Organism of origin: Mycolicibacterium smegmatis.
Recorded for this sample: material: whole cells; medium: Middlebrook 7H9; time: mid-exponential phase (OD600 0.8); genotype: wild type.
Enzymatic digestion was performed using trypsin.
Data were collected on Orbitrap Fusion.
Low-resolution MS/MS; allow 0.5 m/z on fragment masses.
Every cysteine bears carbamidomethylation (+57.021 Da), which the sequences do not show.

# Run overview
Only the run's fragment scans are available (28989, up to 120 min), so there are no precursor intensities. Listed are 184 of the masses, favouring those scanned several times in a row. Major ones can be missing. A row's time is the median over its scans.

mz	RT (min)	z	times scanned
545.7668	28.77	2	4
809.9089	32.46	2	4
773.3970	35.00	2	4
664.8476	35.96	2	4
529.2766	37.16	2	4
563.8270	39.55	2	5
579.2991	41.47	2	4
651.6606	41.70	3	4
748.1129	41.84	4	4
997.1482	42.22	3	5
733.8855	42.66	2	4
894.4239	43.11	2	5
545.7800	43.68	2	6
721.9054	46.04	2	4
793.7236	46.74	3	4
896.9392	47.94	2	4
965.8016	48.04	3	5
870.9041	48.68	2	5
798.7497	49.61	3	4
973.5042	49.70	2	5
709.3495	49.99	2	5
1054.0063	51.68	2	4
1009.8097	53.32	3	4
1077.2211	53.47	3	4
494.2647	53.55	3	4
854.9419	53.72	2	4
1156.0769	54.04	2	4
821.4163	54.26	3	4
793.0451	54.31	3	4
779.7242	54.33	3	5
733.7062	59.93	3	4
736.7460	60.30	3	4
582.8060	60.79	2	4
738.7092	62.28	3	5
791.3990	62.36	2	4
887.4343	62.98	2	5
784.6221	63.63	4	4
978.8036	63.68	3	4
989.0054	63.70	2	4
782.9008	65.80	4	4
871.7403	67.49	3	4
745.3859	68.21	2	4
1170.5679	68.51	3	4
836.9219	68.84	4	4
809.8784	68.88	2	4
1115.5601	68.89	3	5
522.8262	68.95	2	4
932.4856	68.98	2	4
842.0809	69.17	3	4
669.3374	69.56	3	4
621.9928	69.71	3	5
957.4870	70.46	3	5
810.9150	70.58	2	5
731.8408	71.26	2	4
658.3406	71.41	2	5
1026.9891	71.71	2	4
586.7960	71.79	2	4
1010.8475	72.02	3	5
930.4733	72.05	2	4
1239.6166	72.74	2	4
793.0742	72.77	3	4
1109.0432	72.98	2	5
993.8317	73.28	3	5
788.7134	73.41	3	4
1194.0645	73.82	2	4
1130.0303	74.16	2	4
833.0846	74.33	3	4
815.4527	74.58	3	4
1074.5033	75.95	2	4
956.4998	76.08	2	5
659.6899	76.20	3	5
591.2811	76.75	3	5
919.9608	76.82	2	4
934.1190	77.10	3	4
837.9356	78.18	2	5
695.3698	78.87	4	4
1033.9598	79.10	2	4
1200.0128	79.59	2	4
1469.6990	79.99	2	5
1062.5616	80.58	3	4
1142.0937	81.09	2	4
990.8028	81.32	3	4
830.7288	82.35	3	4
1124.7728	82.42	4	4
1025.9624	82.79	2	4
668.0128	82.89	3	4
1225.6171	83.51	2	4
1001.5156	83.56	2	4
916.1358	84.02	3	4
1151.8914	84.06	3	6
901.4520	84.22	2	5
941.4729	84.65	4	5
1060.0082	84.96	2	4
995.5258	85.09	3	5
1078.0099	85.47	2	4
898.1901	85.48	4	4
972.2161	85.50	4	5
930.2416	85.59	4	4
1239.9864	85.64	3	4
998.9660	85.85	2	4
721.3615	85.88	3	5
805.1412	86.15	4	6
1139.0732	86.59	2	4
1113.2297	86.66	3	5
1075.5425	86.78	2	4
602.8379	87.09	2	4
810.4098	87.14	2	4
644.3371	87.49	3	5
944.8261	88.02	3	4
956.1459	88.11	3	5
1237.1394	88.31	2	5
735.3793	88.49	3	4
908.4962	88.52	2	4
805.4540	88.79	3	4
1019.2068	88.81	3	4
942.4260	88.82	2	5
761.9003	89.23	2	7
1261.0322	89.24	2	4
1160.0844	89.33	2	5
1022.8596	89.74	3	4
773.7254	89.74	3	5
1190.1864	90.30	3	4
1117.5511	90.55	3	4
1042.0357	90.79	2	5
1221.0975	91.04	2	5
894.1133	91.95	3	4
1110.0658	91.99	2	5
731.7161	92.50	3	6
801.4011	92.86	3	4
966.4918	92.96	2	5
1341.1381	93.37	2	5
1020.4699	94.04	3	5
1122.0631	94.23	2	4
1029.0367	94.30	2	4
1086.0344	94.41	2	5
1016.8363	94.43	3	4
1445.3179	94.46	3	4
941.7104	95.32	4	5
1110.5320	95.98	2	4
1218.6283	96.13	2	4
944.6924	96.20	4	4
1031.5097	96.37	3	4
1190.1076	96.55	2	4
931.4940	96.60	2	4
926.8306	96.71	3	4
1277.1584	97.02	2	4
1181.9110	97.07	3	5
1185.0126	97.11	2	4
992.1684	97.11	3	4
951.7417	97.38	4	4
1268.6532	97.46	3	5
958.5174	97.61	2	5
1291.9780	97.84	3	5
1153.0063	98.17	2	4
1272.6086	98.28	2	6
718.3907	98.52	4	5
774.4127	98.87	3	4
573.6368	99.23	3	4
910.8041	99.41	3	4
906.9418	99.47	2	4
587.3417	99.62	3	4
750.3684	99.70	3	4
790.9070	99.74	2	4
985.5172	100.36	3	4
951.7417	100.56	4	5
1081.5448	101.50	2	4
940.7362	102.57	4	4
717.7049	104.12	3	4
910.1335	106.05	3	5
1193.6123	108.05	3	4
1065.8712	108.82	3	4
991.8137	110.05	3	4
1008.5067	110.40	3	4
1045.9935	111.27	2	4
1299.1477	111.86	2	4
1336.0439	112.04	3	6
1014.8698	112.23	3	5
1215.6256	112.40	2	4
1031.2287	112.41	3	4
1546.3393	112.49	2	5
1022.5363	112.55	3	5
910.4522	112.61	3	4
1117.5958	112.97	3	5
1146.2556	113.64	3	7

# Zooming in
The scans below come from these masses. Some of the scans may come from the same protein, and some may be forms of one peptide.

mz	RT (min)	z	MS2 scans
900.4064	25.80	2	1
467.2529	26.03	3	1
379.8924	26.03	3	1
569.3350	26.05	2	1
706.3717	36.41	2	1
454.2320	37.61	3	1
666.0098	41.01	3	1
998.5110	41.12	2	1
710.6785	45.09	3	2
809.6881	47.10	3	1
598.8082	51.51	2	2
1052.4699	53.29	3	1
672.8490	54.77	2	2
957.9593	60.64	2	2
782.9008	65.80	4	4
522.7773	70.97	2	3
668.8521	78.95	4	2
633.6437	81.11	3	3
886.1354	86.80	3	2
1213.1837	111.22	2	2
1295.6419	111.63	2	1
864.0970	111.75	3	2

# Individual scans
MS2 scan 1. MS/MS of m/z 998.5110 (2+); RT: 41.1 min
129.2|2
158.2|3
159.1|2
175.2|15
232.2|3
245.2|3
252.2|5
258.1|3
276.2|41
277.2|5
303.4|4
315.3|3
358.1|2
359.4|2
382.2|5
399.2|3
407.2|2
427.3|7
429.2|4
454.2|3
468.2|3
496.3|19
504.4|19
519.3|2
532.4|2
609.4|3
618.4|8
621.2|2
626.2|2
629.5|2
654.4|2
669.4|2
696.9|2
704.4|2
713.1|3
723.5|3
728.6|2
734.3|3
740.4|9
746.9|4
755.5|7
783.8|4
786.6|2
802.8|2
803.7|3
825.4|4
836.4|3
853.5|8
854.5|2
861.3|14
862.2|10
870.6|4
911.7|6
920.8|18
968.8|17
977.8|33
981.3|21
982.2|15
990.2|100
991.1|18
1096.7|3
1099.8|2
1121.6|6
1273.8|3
Possible peptides:
1) RTGRPYYNAIVWQDTR, probability 99%
From: Glycerol kinase (glpK, I7FVN6)
Ion assignments: 129.2 (a1), 175.2 (y1), 276.2 (y2), 315.3 (b3), 454.2 (b4-NH3), 519.3 (y4), 861.3 (b14++ or y14-H2O++), 920.8 (y15++), 1273.8 (b11-H2O)

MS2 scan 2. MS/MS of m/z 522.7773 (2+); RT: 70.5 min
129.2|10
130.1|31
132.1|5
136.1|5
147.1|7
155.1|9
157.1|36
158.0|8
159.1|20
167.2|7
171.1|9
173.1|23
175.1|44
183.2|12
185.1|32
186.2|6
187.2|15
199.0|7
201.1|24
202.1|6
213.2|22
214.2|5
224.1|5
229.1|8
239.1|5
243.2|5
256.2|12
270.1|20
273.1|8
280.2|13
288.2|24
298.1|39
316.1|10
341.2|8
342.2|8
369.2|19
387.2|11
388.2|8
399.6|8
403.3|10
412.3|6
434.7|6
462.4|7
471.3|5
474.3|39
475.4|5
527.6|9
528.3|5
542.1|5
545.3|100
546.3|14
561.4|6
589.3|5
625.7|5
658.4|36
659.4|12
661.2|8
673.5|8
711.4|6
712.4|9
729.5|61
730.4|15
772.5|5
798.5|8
Possible peptides:
1) EWAIAALDR, probability 99%
From: Short chain dehydrogenase (MSMEG_1114, A0QRH0)
Ion assignments: 157.1 (y1-H2O), 159.1 (immonium W), 175.1 (y1), 288.2 (a2), 298.1 (b2-H2O), 316.1 (b2), 369.2 (b3-H2O), 387.2 (b3), 403.3 (y3), 474.3 (y4), 475.4 (y4 M+1), 545.3 (y5), 546.3 (y5 M+1), 658.4 (y6), 659.4 (y6 M+1), 711.4 (y7-H2O), 729.5 (y7), 730.4 (y7 M+1)

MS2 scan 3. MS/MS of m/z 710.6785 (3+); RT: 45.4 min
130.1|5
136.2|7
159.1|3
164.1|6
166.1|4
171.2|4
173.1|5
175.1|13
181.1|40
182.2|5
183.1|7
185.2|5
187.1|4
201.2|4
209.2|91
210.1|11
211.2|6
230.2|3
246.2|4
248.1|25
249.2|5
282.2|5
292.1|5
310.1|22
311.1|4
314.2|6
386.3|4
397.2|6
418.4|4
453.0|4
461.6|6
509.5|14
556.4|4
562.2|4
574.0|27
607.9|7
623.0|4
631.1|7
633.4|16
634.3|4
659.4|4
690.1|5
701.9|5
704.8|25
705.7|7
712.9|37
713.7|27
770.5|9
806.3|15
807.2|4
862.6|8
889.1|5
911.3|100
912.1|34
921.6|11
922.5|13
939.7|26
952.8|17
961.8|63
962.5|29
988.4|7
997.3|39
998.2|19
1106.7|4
Possible peptides:
1) HATPIADYDELRDATNTAR, probability 99%
From: Short chain dehydrogenase (MSMEG_1114, A0QRH0)
Ion assignments: 136.2 (immonium Y), 175.1 (y1), 181.1 (a2), 209.2 (b2), 246.2 (y2), 292.1 (b3-H2O), 310.1 (b3), 509.5 (y9++), 562.2 (y5), 574.0 (y10++), 633.4 (y6), 634.3 (y6 M+1), 704.8 (p-H2O+++), 712.9 (y12++), 770.5 (y13++), 806.3 (y14++), 862.6 (y15++), 911.3 (y16++), 952.8 (y17-H2O++ or y17-NH3++), 961.8 (y17++), 997.3 (y18++)

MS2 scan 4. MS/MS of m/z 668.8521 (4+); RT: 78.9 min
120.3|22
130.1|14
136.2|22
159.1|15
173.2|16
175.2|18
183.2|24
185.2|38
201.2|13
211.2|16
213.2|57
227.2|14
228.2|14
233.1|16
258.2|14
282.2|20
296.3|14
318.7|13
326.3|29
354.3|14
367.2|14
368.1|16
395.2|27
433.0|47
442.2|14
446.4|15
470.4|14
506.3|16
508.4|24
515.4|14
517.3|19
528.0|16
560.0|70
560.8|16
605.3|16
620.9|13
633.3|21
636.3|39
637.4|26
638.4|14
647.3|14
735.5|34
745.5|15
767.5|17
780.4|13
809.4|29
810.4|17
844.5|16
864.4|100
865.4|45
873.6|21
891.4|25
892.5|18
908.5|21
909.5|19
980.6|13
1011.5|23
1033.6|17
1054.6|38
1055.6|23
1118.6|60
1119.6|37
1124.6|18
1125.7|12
Possible peptides:
1) SGHIIQVSSIGGISAFPLVGM[+15.9949]YHASK, probability 99%
From: Short chain dehydrogenase (MSMEG_1114, A0QRH0)
Ion assignments: 120.3 (immonium F), 130.1 (y1-NH3), 136.2 (immonium Y), 282.2 (b3), 318.7 (b6++), 367.2 (a4), 395.2 (b4), 442.2 (y4), 508.4 (b5), 560.0 (y10++), 605.3 (y5), 633.3 (y11++), 636.3 (b6), 735.5 (b7), 809.4 (y7), 810.4 (y7 M+1), 891.4 (y8-NH3 or b9-H2O), 908.5 (y8), 1118.6 (y10), 1119.6 (y10 M+1)

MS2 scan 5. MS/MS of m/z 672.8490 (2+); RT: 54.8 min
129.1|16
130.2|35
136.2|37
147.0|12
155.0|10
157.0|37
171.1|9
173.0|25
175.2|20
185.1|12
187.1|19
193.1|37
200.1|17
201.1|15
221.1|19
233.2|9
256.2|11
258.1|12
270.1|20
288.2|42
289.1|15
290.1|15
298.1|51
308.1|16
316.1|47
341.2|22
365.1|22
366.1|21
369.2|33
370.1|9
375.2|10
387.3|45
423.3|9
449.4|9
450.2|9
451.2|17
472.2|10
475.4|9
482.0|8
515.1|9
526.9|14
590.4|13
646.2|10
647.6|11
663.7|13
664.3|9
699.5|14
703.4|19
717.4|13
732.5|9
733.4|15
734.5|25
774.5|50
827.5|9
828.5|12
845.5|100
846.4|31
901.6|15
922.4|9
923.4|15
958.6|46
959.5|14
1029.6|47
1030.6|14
Compared with scan 2, the neutral mass is about 300.14 Da heavier. Recurring here: scan 2's b2 and b3. Shifted by that mass: scan 2's y1 to 475.4 (y4 here), y3 to 703.4 (y6 here), y4 to 774.5 (y7 here), y5 to 845.5 (y8 here), y6 to 958.6 (y9 here).
Possible peptides:
1) EWAIAALDRGDK, probability 99%
From: Short chain dehydrogenase (MSMEG_1114, A0QRH0)
Ion assignments: 129.1 (y1-H2O), 130.2 (y1-NH3), 288.2 (a2), 298.1 (b2-H2O), 316.1 (b2), 369.2 (b3-H2O), 370.1 (b3-H2O M+1), 387.3 (b3), 423.3 (y8++), 472.2 (a4), 475.4 (y4), 590.4 (y5), 703.4 (y6), 774.5 (y7), 827.5 (y8-H2O), 828.5 (y8-NH3), 845.5 (y8), 846.4 (y8 M+1), 958.6 (y9), 959.5 (y9 M+1), 1029.6 (y10), 1030.6 (y10 M+1)

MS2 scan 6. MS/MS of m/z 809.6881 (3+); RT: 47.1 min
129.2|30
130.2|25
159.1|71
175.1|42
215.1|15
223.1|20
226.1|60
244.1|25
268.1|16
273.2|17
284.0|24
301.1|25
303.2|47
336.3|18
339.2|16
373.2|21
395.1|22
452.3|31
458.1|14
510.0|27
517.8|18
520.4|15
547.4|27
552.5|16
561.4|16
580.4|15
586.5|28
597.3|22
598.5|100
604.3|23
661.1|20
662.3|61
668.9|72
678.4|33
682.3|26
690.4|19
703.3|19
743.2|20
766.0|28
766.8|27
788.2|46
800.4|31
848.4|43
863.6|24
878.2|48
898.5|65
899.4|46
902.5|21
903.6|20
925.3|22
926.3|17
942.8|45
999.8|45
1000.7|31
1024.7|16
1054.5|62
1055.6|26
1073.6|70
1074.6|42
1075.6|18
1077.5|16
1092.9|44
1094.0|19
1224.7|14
Possible peptides:
1) ENWNESHRWDPQWTEEQR, probability 99%
From: Glycerol kinase (glpK, I7FVN6)
Ion assignments: 159.1 (immonium W), 175.1 (y1), 226.1 (b2-H2O), 244.1 (b2), 303.2 (y2), 452.3 (b10+++), 561.4 (y4), 662.3 (y5), 668.9 (b10-H2O++), 743.2 (b6-NH3), 766.0 (y11++), 848.4 (y6), 878.2 (y13++), 942.8 (y14++), 999.8 (y15++), 1073.6 (y8), 1074.6 (y8 M+1), 1092.9 (y16++)

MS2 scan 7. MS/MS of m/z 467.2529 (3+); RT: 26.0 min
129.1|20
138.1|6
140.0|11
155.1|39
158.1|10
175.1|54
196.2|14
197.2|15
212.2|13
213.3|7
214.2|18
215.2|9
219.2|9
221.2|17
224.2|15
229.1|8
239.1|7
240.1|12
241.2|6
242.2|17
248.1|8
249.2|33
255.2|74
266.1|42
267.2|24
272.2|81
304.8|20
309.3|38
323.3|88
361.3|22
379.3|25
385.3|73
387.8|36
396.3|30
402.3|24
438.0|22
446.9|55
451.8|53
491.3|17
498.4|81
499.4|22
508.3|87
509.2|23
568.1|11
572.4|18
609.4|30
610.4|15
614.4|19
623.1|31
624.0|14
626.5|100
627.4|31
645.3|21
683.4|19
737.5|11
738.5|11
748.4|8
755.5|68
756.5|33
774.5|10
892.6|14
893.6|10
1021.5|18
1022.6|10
Possible peptides:
1) HQLEHEQILPR, probability 99%
From: Glycerol kinase (glpK, I7FVN6)
Ion assignments: 158.1 (y1-NH3), 175.1 (y1), 248.1 (b2-H2O), 266.1 (b2), 272.2 (y2), 323.3 (b5++), 361.3 (b3-H2O), 379.3 (b3), 385.3 (y3), 387.8 (b6++), 438.0 (y7-H2O++), 446.9 (y7++), 451.8 (b7++), 491.3 (b4-NH3), 498.4 (y4), 499.4 (y4 M+1), 508.3 (b4 or b8++), 568.1 (y9++), 609.4 (y5-NH3), 610.4 (y5-NH3 M+1), 626.5 (y5), 627.4 (y5 M+1), 645.3 (b5), 737.5 (y6-H2O), 755.5 (y6), 756.5 (y6 M+1), 774.5 (b6), 892.6 (y7), 893.6 (y7 M+1), 1021.5 (y8), 1022.6 (y8 M+1)

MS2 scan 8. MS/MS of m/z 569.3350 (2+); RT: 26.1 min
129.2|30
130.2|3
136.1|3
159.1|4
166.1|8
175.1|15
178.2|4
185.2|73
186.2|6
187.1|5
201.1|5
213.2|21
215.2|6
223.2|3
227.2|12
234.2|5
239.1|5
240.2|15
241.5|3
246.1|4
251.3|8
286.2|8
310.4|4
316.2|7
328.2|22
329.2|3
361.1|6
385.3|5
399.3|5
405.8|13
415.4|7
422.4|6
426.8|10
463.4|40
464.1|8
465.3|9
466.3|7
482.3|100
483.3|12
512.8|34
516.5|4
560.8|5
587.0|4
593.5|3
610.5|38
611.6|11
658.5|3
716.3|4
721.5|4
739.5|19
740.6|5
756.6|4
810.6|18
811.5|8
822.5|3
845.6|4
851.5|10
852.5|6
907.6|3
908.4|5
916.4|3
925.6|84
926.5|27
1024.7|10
Possible peptides:
1) IVDAEKPPLR, probability 99%
From: Short chain dehydrogenase (MSMEG_1114, A0QRH0)
Ion assignments: 175.1 (y1), 185.2 (a2), 213.2 (b2), 310.4 (b3-H2O), 328.2 (b3), 385.3 (y3), 399.3 (b4), 405.8 (y7++), 463.4 (y8++), 465.3 (y4-NH3), 482.3 (y4), 483.3 (y4 M+1), 512.8 (y9++), 593.5 (y5-NH3), 610.5 (y5), 611.6 (y5 M+1), 721.5 (y6-H2O), 739.5 (y6), 740.6 (y6 M+1), 810.6 (y7), 811.5 (y7 M+1), 822.5 (a8), 907.6 (y8-H2O), 925.6 (y8), 926.5 (y8 M+1), 1024.7 (y9)

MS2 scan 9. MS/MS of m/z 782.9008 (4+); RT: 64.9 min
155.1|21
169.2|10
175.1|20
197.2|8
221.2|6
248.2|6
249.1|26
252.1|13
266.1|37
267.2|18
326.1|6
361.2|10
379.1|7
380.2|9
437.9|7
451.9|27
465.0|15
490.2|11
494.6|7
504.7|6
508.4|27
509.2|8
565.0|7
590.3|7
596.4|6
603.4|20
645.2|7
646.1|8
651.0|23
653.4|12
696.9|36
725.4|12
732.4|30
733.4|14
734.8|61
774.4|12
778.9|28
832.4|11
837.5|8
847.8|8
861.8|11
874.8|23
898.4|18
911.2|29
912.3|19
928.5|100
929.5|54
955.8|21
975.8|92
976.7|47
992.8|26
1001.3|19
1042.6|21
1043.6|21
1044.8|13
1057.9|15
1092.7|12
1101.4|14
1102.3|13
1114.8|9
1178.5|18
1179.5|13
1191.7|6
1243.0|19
Against scan 7, the neutral mass is about 1728.84 Da heavier. The peaks in common include scan 7's b2, b3, b6, b7++ and y1.
Possible peptides:
1) HQLEHEQILPRPGWVEHNPVEIWER, probability 99%
From: Glycerol kinase (glpK, I7FVN6)
Ion assignments: 175.1 (y1), 248.2 (b2-H2O), 249.1 (b2-NH3), 266.1 (b2), 361.2 (b3-H2O), 379.1 (b3), 451.9 (b7++), 465.0 (y7++), 490.2 (y3), 508.4 (b4 or b8++), 565.0 (b9++), 590.3 (y9++), 603.4 (y4), 651.0 (b16+++), 696.9 (b17+++), 732.4 (y5), 733.4 (y5 M+1), 734.8 (b18+++), 774.4 (b6), 861.8 (b14++), 911.2 (b15++), 928.5 (y7), 929.5 (y7 M+1), 975.8 (b16++), 1001.3 (y16++), 1042.6 (y8), 1057.9 (y17++), 1101.4 (b18++), 1178.5 (y19++), 1243.0 (y20++)

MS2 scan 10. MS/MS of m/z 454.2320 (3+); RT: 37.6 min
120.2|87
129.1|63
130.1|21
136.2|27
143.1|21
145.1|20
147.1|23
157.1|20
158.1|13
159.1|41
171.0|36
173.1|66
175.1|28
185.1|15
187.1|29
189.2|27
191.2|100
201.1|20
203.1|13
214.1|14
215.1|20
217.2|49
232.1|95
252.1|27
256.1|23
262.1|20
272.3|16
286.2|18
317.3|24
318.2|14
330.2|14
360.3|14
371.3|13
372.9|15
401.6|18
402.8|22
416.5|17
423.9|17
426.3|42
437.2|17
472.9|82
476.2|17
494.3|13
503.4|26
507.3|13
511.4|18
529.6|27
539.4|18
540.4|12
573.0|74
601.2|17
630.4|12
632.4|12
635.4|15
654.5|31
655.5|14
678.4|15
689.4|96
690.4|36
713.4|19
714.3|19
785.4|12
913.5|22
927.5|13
Possible peptides:
1) TDSIAAALDRDGR, probability 99%
From: Glycerol kinase (glpK, I7FVN6)
Ion assignments: 157.1 (y1-H2O), 175.1 (y1), 189.2 (a2), 215.1 (y2-NH3), 217.2 (b2), 232.1 (y2), 330.2 (y3-NH3), 401.6 (y7++), 437.2 (y8++), 472.9 (y9++), 503.4 (y4), 529.6 (y10++), 573.0 (y11++), 630.4 (b7 or y12++)

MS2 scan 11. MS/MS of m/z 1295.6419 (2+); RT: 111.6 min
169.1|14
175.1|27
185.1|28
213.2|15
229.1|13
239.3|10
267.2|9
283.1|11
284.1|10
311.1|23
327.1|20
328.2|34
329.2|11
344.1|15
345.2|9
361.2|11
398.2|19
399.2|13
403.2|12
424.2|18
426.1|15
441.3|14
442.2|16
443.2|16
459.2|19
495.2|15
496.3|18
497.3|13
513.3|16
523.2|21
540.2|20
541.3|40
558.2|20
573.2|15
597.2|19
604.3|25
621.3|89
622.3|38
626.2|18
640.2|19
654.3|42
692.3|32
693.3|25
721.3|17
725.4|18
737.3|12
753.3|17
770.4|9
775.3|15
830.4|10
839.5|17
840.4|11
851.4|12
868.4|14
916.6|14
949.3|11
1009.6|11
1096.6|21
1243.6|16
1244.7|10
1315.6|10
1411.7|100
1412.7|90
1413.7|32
Possible peptides:
1) LVDDNGGVYFVPAFSGLFAPYWR, probability 99%
From: Glycerol kinase (glpK, I7FVN6)
Ion assignments: 175.1 (y1), 185.1 (a2), 213.2 (b2), 328.2 (b3), 344.1 (y2-NH3), 361.2 (y2), 443.2 (b4), 540.2 (b5-NH3), 597.2 (b6-NH3), 604.3 (y4-NH3), 621.3 (y4), 622.3 (y4 M+1), 654.3 (b7-NH3), 692.3 (y5), 753.3 (b8-NH3), 770.4 (b8), 839.5 (y6), 840.4 (y6 M+1), 1009.6 (y8), 1096.6 (y9), 1243.6 (y10), 1244.7 (y10 M+1), 1411.7 (y12), 1412.7 (y12 M+1)

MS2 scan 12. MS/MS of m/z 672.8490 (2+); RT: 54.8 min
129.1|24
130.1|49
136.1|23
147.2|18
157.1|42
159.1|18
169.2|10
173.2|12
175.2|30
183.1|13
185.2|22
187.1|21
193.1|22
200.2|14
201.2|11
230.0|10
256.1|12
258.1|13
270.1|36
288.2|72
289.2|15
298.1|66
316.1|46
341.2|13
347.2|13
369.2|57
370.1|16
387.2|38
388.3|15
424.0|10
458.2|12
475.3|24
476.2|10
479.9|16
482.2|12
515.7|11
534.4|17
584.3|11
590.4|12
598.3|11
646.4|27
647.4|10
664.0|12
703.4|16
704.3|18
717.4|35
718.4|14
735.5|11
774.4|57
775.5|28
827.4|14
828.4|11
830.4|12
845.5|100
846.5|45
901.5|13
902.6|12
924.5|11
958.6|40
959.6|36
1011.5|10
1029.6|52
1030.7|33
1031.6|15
Same precursor as scan 5 and at about the same time. Shared peaks include that scan's b3, y4, y5, y6, y7, y8, y9 and y10.
Possible peptides:
1) EWAIAALDRGDK, probability 99%
From: Short chain dehydrogenase (MSMEG_1114, A0QRH0)
Ion assignments: 129.1 (y1-H2O), 130.1 (y1-NH3), 147.2 (y1), 159.1 (immonium W), 288.2 (a2), 298.1 (b2-H2O), 316.1 (b2), 369.2 (b3-H2O), 370.1 (b3-H2O M+1), 387.2 (b3), 475.3 (y4), 476.2 (y4 M+1), 479.9 (y9++), 482.2 (b4-H2O), 590.4 (y5), 664.0 (p-H2O++), 703.4 (y6), 774.4 (y7), 775.5 (y7 M+1), 845.5 (y8), 846.5 (y8 M+1), 958.6 (y9), 1029.6 (y10), 1030.7 (y10 M+1)

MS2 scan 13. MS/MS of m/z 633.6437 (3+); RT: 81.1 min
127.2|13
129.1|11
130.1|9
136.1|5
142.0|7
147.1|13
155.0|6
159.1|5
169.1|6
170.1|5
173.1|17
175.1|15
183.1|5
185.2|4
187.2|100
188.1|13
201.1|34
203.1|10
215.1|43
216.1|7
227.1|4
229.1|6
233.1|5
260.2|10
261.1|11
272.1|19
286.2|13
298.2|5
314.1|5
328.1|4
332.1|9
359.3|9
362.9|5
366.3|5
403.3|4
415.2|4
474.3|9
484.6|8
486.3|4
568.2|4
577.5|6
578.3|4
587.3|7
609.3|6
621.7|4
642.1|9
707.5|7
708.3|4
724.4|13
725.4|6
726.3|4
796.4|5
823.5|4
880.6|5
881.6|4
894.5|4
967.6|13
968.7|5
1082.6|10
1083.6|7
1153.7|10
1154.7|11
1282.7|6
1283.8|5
Possible peptides:
1) DVAEAMEADSGVHLDVLK, probability 99%
From: Glycerol kinase (glpK, I7FVN6)
Ion assignments: 129.1 (y1-H2O), 147.1 (y1), 187.2 (a2), 215.1 (b2), 260.2 (y2), 286.2 (b3), 359.3 (y3), 362.9 (y6++), 415.2 (b4), 474.3 (y4), 484.6 (y9++), 486.3 (b5), 577.5 (y11++), 587.3 (y5), 642.1 (y12++), 724.4 (y6), 725.4 (y6 M+1), 823.5 (y7), 880.6 (y8), 967.6 (y9), 968.7 (y9 M+1), 1082.6 (y10), 1083.6 (y10 M+1), 1153.7 (y11), 1282.7 (y12), 1283.8 (y12 M+1)

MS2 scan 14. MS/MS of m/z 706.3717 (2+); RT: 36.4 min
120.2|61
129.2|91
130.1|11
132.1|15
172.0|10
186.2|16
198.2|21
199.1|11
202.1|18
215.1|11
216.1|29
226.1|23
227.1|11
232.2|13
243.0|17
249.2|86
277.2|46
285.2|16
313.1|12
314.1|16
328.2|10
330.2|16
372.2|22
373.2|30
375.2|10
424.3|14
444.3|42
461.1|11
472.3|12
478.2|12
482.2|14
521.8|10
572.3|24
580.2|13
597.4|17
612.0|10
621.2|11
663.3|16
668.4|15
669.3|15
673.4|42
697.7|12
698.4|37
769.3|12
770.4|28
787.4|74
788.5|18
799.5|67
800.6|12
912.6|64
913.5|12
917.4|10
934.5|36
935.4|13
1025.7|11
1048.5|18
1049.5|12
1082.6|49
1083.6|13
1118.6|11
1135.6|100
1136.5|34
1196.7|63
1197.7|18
Possible peptides:
1) SKNGLLTTVCYR, probability 99%
From: Glycerol kinase (glpK, I7FVN6)
Ion assignments: 198.2 (b2-H2O), 216.1 (b2), 313.1 (b3-NH3), 330.2 (b3), 472.3 (a5), 597.4 (y4), 697.7 (p-H2O++), 698.4 (y5), 799.5 (y6), 800.6 (y6 M+1), 912.6 (y7), 913.5 (y7 M+1), 1025.7 (y8), 1082.6 (y9), 1083.6 (y9 M+1), 1196.7 (y10), 1197.7 (y10 M+1)

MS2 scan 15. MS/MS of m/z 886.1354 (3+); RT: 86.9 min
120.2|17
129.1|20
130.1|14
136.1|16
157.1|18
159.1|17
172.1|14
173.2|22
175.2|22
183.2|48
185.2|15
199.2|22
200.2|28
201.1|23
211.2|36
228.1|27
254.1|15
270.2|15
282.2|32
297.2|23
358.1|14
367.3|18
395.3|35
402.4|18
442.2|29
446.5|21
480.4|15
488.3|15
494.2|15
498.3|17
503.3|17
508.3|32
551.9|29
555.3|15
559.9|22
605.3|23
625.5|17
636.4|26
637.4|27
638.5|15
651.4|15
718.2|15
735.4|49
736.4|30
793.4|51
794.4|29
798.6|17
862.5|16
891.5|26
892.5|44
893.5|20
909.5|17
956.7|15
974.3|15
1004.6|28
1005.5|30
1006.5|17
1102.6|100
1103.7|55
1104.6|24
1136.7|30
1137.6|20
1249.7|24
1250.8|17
Compared with scan 4, this peptide measures about 15.99 Da lighter. The peaks in common include that scan's b3, b4, b5, b6, b7, y4 and y5. Moved by the same mass, divided by the ion's charge: scan 4's y7 to 793.4, y8 to 892.5, y10 to 1102.6, y10++ to 551.9.
Possible peptides:
1) SGHIIQVSSIGGISAFPLVGMYHASK, probability 99%
From: Short chain dehydrogenase (MSMEG_1114, A0QRH0)
Ion assignments: 120.2 (immonium F), 129.1 (y1-H2O), 136.1 (immonium Y), 282.2 (b3), 367.3 (a4), 395.3 (b4), 442.2 (y4), 480.4 (a5), 508.3 (b5), 551.9 (y10++), 605.3 (y5), 625.5 (b13++ or y11++), 636.4 (b6), 735.4 (b7), 736.4 (y6), 793.4 (y7), 794.4 (y7 M+1), 891.5 (b9-H2O), 892.5 (y8), 893.5 (y8 M+1), 909.5 (b9), 1004.6 (b10-H2O), 1005.5 (y9), 1006.5 (y9 M+1), 1102.6 (y10), 1103.7 (y10 M+1), 1136.7 (b12), 1137.6 (b12 M+1), 1249.7 (y11 or b13)

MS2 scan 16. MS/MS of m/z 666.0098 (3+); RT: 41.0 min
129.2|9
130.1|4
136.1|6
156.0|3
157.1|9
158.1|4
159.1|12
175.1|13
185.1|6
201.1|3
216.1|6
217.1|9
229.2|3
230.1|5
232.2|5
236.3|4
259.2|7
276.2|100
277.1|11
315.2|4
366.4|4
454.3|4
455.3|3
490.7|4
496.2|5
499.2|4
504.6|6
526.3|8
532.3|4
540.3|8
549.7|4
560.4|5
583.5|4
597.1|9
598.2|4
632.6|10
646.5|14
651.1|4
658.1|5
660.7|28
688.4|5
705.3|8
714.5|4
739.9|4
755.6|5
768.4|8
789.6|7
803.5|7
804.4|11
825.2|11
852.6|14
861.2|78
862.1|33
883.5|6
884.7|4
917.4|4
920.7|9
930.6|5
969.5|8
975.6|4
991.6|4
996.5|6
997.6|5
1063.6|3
The same neutral mass as scan 1, at another charge and at about the same time. Shared peaks include that scan's b3, y1, y2 and y15++.
Possible peptides:
1) RTGRPYYNAIVWQDTR, probability 99%
From: Glycerol kinase (glpK, I7FVN6)
Ion assignments: 129.2 (a1), 136.1 (immonium Y), 157.1 (y1-H2O), 159.1 (immonium W), 175.1 (y1), 230.1 (a2), 276.2 (y2), 315.2 (b3), 454.3 (b4-NH3), 540.3 (b9++ or a5), 597.1 (b10++), 646.5 (b11++), 705.3 (y5), 803.5 (b13++), 804.4 (y6), 861.2 (b14++), 917.4 (y7), 920.7 (y15++)

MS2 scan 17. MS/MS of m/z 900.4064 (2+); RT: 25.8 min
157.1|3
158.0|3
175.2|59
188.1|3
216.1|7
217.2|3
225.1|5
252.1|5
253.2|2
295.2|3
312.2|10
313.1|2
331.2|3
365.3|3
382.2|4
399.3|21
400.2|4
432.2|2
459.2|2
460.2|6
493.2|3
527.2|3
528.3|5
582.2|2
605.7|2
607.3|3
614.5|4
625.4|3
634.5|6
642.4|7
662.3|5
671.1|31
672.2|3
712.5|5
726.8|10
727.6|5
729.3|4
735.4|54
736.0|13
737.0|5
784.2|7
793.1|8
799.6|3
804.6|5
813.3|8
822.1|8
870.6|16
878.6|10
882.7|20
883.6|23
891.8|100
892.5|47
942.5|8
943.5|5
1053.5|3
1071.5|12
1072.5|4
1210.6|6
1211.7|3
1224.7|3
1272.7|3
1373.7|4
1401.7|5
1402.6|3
Possible peptides:
1) NTDELRENWNESHR, probability 99%
From: Glycerol kinase (glpK, I7FVN6)
Ion assignments: 158.0 (y1-NH3), 175.2 (y1), 188.1 (a2), 216.1 (b2), 295.2 (y2-NH3), 312.2 (y2), 331.2 (b3), 382.2 (y3-NH3), 399.3 (y3), 400.2 (y3 M+1), 432.2 (a4), 460.2 (b4), 528.3 (y4), 614.5 (y9++), 625.4 (y5-NH3), 642.4 (y5), 671.1 (y10++), 712.5 (b6-NH3), 729.3 (b6), 735.4 (y11++), 793.1 (y12++), 891.8 (p-H2O++), 942.5 (y7), 943.5 (y7 M+1), 1053.5 (y8-H2O), 1071.5 (y8), 1072.5 (y8 M+1), 1210.6 (y9-NH3), 1211.7 (y9-NH3 M+1), 1272.7 (b10), 1373.7 (a11), 1401.7 (b11), 1402.6 (b11 M+1)

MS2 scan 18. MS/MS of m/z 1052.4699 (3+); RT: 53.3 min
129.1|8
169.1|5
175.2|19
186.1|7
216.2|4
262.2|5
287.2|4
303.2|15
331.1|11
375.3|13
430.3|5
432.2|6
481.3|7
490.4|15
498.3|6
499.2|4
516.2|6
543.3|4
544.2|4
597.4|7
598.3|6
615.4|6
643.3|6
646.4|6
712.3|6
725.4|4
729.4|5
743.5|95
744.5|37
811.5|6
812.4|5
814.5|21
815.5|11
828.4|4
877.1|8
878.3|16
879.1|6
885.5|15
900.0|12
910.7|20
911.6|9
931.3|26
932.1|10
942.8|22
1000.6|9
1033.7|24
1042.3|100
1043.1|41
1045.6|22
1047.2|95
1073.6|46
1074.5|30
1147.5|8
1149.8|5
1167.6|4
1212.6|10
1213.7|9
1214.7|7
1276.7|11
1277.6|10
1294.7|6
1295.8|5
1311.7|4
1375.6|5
Compared with scan 6, this peptide measures about 728.35 Da heavier. The peaks in common include scan 6's y1, y2, y8 and y13++.
Possible peptides:
1) NTDELRENWNESHRWDPQWTEEQR, probability 90%
From: Glycerol kinase (glpK, I7FVN6)
Ion assignments: 175.2 (y1), 216.2 (b2), 303.2 (y2), 331.1 (b3), 432.2 (y3), 543.3 (y4-H2O), 712.3 (b6-NH3), 729.4 (b6), 878.3 (y13++), 942.8 (y14++ or y21+++), 1042.3 (b16++), 1073.6 (y8), 1074.5 (y8 M+1), 1149.8 (y17++)

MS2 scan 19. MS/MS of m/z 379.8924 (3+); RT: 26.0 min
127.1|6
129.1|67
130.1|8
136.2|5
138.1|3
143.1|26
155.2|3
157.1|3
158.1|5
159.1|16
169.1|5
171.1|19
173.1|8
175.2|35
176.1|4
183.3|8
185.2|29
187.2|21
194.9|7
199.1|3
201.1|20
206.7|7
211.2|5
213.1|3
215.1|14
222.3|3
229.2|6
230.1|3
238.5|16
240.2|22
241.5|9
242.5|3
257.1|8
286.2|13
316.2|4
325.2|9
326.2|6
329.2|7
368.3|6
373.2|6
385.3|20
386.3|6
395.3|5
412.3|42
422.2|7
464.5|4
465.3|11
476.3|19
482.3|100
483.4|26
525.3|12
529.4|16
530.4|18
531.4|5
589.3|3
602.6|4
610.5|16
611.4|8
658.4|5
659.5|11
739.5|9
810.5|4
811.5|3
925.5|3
Same neutral mass as scan 8, in a different charge state and at about the same time. Recurring here: that scan's b2, y1, y3, y4, y5, y6, y7 and y8.
Possible peptides:
1) IVDAEKPPLR, probability 99%
From: Short chain dehydrogenase (MSMEG_1114, A0QRH0)
Ion assignments: 158.1 (y1-NH3), 175.2 (y1), 185.2 (a2), 213.1 (b2), 385.3 (y3), 386.3 (y3 M+1), 465.3 (y4-NH3), 482.3 (y4), 483.4 (y4 M+1), 610.5 (y5), 611.4 (y5 M+1), 739.5 (y6), 810.5 (y7), 925.5 (y8)

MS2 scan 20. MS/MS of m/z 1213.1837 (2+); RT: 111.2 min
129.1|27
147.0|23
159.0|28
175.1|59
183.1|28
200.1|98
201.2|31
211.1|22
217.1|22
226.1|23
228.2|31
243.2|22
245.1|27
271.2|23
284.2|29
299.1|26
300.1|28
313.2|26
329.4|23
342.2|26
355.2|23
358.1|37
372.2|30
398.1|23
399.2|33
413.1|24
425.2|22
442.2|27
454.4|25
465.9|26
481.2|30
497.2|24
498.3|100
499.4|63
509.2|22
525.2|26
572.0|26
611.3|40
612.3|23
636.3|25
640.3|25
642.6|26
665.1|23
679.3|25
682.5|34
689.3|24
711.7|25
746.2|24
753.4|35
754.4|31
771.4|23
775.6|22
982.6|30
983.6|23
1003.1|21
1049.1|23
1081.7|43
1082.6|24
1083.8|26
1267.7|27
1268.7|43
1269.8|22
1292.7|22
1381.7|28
Possible peptides:
1) AQIETNLFGALWVTQAALPILR, probability 99%
From: Short chain dehydrogenase (MSMEG_1114, A0QRH0)
Ion assignments: 159.0 (immonium W), 175.1 (y1), 183.1 (b2-NH3), 200.1 (b2), 271.2 (y2-NH3), 313.2 (b3), 425.2 (b4-NH3), 442.2 (b4), 481.2 (y4-NH3), 498.3 (y4), 525.2 (b5-H2O), 611.3 (y5), 640.3 (b6-NH3), 682.5 (y6), 753.4 (y7), 982.6 (y9), 983.6 (y9 M+1), 1081.7 (y10), 1082.6 (y10 M+1), 1267.7 (y11)

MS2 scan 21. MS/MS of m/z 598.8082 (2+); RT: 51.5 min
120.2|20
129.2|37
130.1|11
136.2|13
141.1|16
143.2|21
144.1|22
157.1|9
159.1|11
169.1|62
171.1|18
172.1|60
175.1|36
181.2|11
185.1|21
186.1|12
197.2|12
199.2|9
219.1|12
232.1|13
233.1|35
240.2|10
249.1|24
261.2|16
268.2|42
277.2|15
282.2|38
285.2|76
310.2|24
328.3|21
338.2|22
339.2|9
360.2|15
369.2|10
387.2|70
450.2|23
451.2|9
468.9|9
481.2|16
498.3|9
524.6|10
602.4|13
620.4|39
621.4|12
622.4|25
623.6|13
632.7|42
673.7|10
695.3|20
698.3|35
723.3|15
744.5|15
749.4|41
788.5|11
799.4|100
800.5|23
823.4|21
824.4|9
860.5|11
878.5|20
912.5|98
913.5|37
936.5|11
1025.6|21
Compared with scan 14, this peptide measures about 215.13 Da lighter. Shared peaks include scan 14's y5, y6, y7 and y8.
Possible peptides:
1) NGLLTTVCYR, probability 99%
From: Glycerol kinase (glpK, I7FVN6)
Ion assignments: 136.2 (immonium Y), 144.1 (a2), 157.1 (y1-H2O), 172.1 (b2), 175.1 (y1), 268.2 (b3-NH3), 285.2 (b3), 338.2 (y2), 481.2 (y3-NH3 or b5-H2O), 498.3 (y3), 698.3 (y5), 799.4 (y6), 800.5 (y6 M+1), 912.5 (y7), 913.5 (y7 M+1), 1025.6 (y8)

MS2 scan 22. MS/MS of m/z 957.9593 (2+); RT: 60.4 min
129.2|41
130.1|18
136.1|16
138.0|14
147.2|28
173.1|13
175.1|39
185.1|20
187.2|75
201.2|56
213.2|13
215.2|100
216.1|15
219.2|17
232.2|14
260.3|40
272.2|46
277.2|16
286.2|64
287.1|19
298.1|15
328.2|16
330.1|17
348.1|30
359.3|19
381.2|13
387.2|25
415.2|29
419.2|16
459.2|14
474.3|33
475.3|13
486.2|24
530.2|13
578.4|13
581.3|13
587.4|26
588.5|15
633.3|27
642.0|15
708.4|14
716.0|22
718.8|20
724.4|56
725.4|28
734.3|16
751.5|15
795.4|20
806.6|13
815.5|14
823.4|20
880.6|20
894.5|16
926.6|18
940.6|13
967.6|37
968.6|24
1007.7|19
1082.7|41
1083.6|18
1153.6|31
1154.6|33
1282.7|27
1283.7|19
Compared with scan 13, this peptide measures about 15.99 Da heavier. The peaks in common include that scan's y6, y7, y8, y9, y10, y11, y12 and y12++.
Possible peptides:
1) DVAEAM[+15.9949]EADSGVHLDVLK, probability 99%
From: Glycerol kinase (glpK, I7FVN6)
Ion assignments: 129.2 (y1-H2O), 147.2 (y1), 187.2 (a2), 215.2 (b2), 260.3 (y2), 286.2 (b3), 359.3 (y3), 387.2 (a4), 415.2 (b4), 474.3 (y4), 475.3 (y4 M+1), 486.2 (b5), 587.4 (y5), 633.3 (b6), 642.0 (y12++), 724.4 (y6), 725.4 (y6 M+1), 734.3 (a7), 806.6 (y7-NH3 or y15-H2O++), 815.5 (y15++), 823.4 (y7), 880.6 (y8), 967.6 (y9), 968.6 (y9 M+1), 1082.7 (y10), 1083.6 (y10 M+1), 1153.6 (y11), 1282.7 (y12), 1283.7 (y12 M+1)

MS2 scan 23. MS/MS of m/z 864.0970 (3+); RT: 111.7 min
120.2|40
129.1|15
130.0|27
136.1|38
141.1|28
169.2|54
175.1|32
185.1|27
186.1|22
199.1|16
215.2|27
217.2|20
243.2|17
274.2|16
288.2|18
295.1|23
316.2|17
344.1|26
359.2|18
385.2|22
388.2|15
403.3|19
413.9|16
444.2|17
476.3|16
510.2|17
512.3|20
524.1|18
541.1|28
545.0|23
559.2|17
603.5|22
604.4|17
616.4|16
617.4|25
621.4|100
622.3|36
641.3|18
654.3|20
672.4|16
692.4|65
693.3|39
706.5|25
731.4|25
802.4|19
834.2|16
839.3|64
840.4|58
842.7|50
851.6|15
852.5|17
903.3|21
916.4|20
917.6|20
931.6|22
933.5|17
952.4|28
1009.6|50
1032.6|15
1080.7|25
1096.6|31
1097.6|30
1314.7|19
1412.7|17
Same neutral mass as scan 11, in a different charge state and at about the same time. Shared peaks include that scan's y1, y4, y5, y6, y8 and y9.
Possible peptides:
1) LVDDNGGVYFVPAFSGLFAPYWR, probability 99%
From: Glycerol kinase (glpK, I7FVN6)
Ion assignments: 120.2 (immonium F), 136.1 (immonium Y), 175.1 (y1), 185.1 (a2), 621.4 (y4), 622.3 (y4 M+1), 654.3 (b7-NH3), 692.4 (y5), 706.5 (y12++), 839.3 (y6), 916.4 (b9-NH3), 933.5 (b9), 1009.6 (y8), 1096.6 (y9), 1314.7 (y11)

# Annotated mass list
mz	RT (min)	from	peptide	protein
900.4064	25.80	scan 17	NTDELRENWNESHR	glpK
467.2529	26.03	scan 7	HQLEHEQILPR	glpK
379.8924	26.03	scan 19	IVDAEKPPLR	Short chain dehydrogenase (A0QRH0)
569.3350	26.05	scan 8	IVDAEKPPLR	Short chain dehydrogenase (A0QRH0)
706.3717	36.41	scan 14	SKNGLLTTVCYR	glpK
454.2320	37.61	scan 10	TDSIAAALDRDGR	glpK
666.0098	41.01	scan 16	RTGRPYYNAIVWQDTR	glpK
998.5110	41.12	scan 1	RTGRPYYNAIVWQDTR	glpK
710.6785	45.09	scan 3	HATPIADYDELRDATNTAR	Short chain dehydrogenase (A0QRH0)
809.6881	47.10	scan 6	ENWNESHRWDPQWTEEQR	glpK
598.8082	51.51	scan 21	NGLLTTVCYR	glpK
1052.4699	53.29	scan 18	NTDELRENWNESHRWDPQWTEEQR	glpK
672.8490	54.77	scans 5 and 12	EWAIAALDRGDK	Short chain dehydrogenase (A0QRH0)
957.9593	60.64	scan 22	DVAEAM[+15.9949]EADSGVHLDVLK	glpK
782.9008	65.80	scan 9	HQLEHEQILPRPGWVEHNPVEIWER	glpK
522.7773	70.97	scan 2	EWAIAALDR	Short chain dehydrogenase (A0QRH0)
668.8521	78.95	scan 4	SGHIIQVSSIGGISAFPLVGM[+15.9949]YHASK	Short chain dehydrogenase (A0QRH0)
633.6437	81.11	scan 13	DVAEAMEADSGVHLDVLK	glpK
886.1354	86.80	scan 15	SGHIIQVSSIGGISAFPLVGMYHASK	Short chain dehydrogenase (A0QRH0)
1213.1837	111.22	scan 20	AQIETNLFGALWVTQAALPILR	Short chain dehydrogenase (A0QRH0)
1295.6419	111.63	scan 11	LVDDNGGVYFVPAFSGLFAPYWR	glpK
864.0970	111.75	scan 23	LVDDNGGVYFVPAFSGLFAPYWR	glpK

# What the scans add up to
- Scans 1, 6, 7, 9, 10, 11, 13, 14, 16, 17, 18, 21, 22 and 23: 11 peptides of Glycerol kinase (glpK, I7FVN6). These scans cover residues 30-54, 91-119, 285-296, 339-361, 394-411 and 461-484 of its 505 residues.
- Scans 2, 3, 4, 5, 8, 12, 15, 19 and 20: 6 peptides of Short chain dehydrogenase (MSMEG_1114, A0QRH0). These scans cover residues 18-29, 103-124, 128-153, 193-211 and 231-240 of its 274 residues.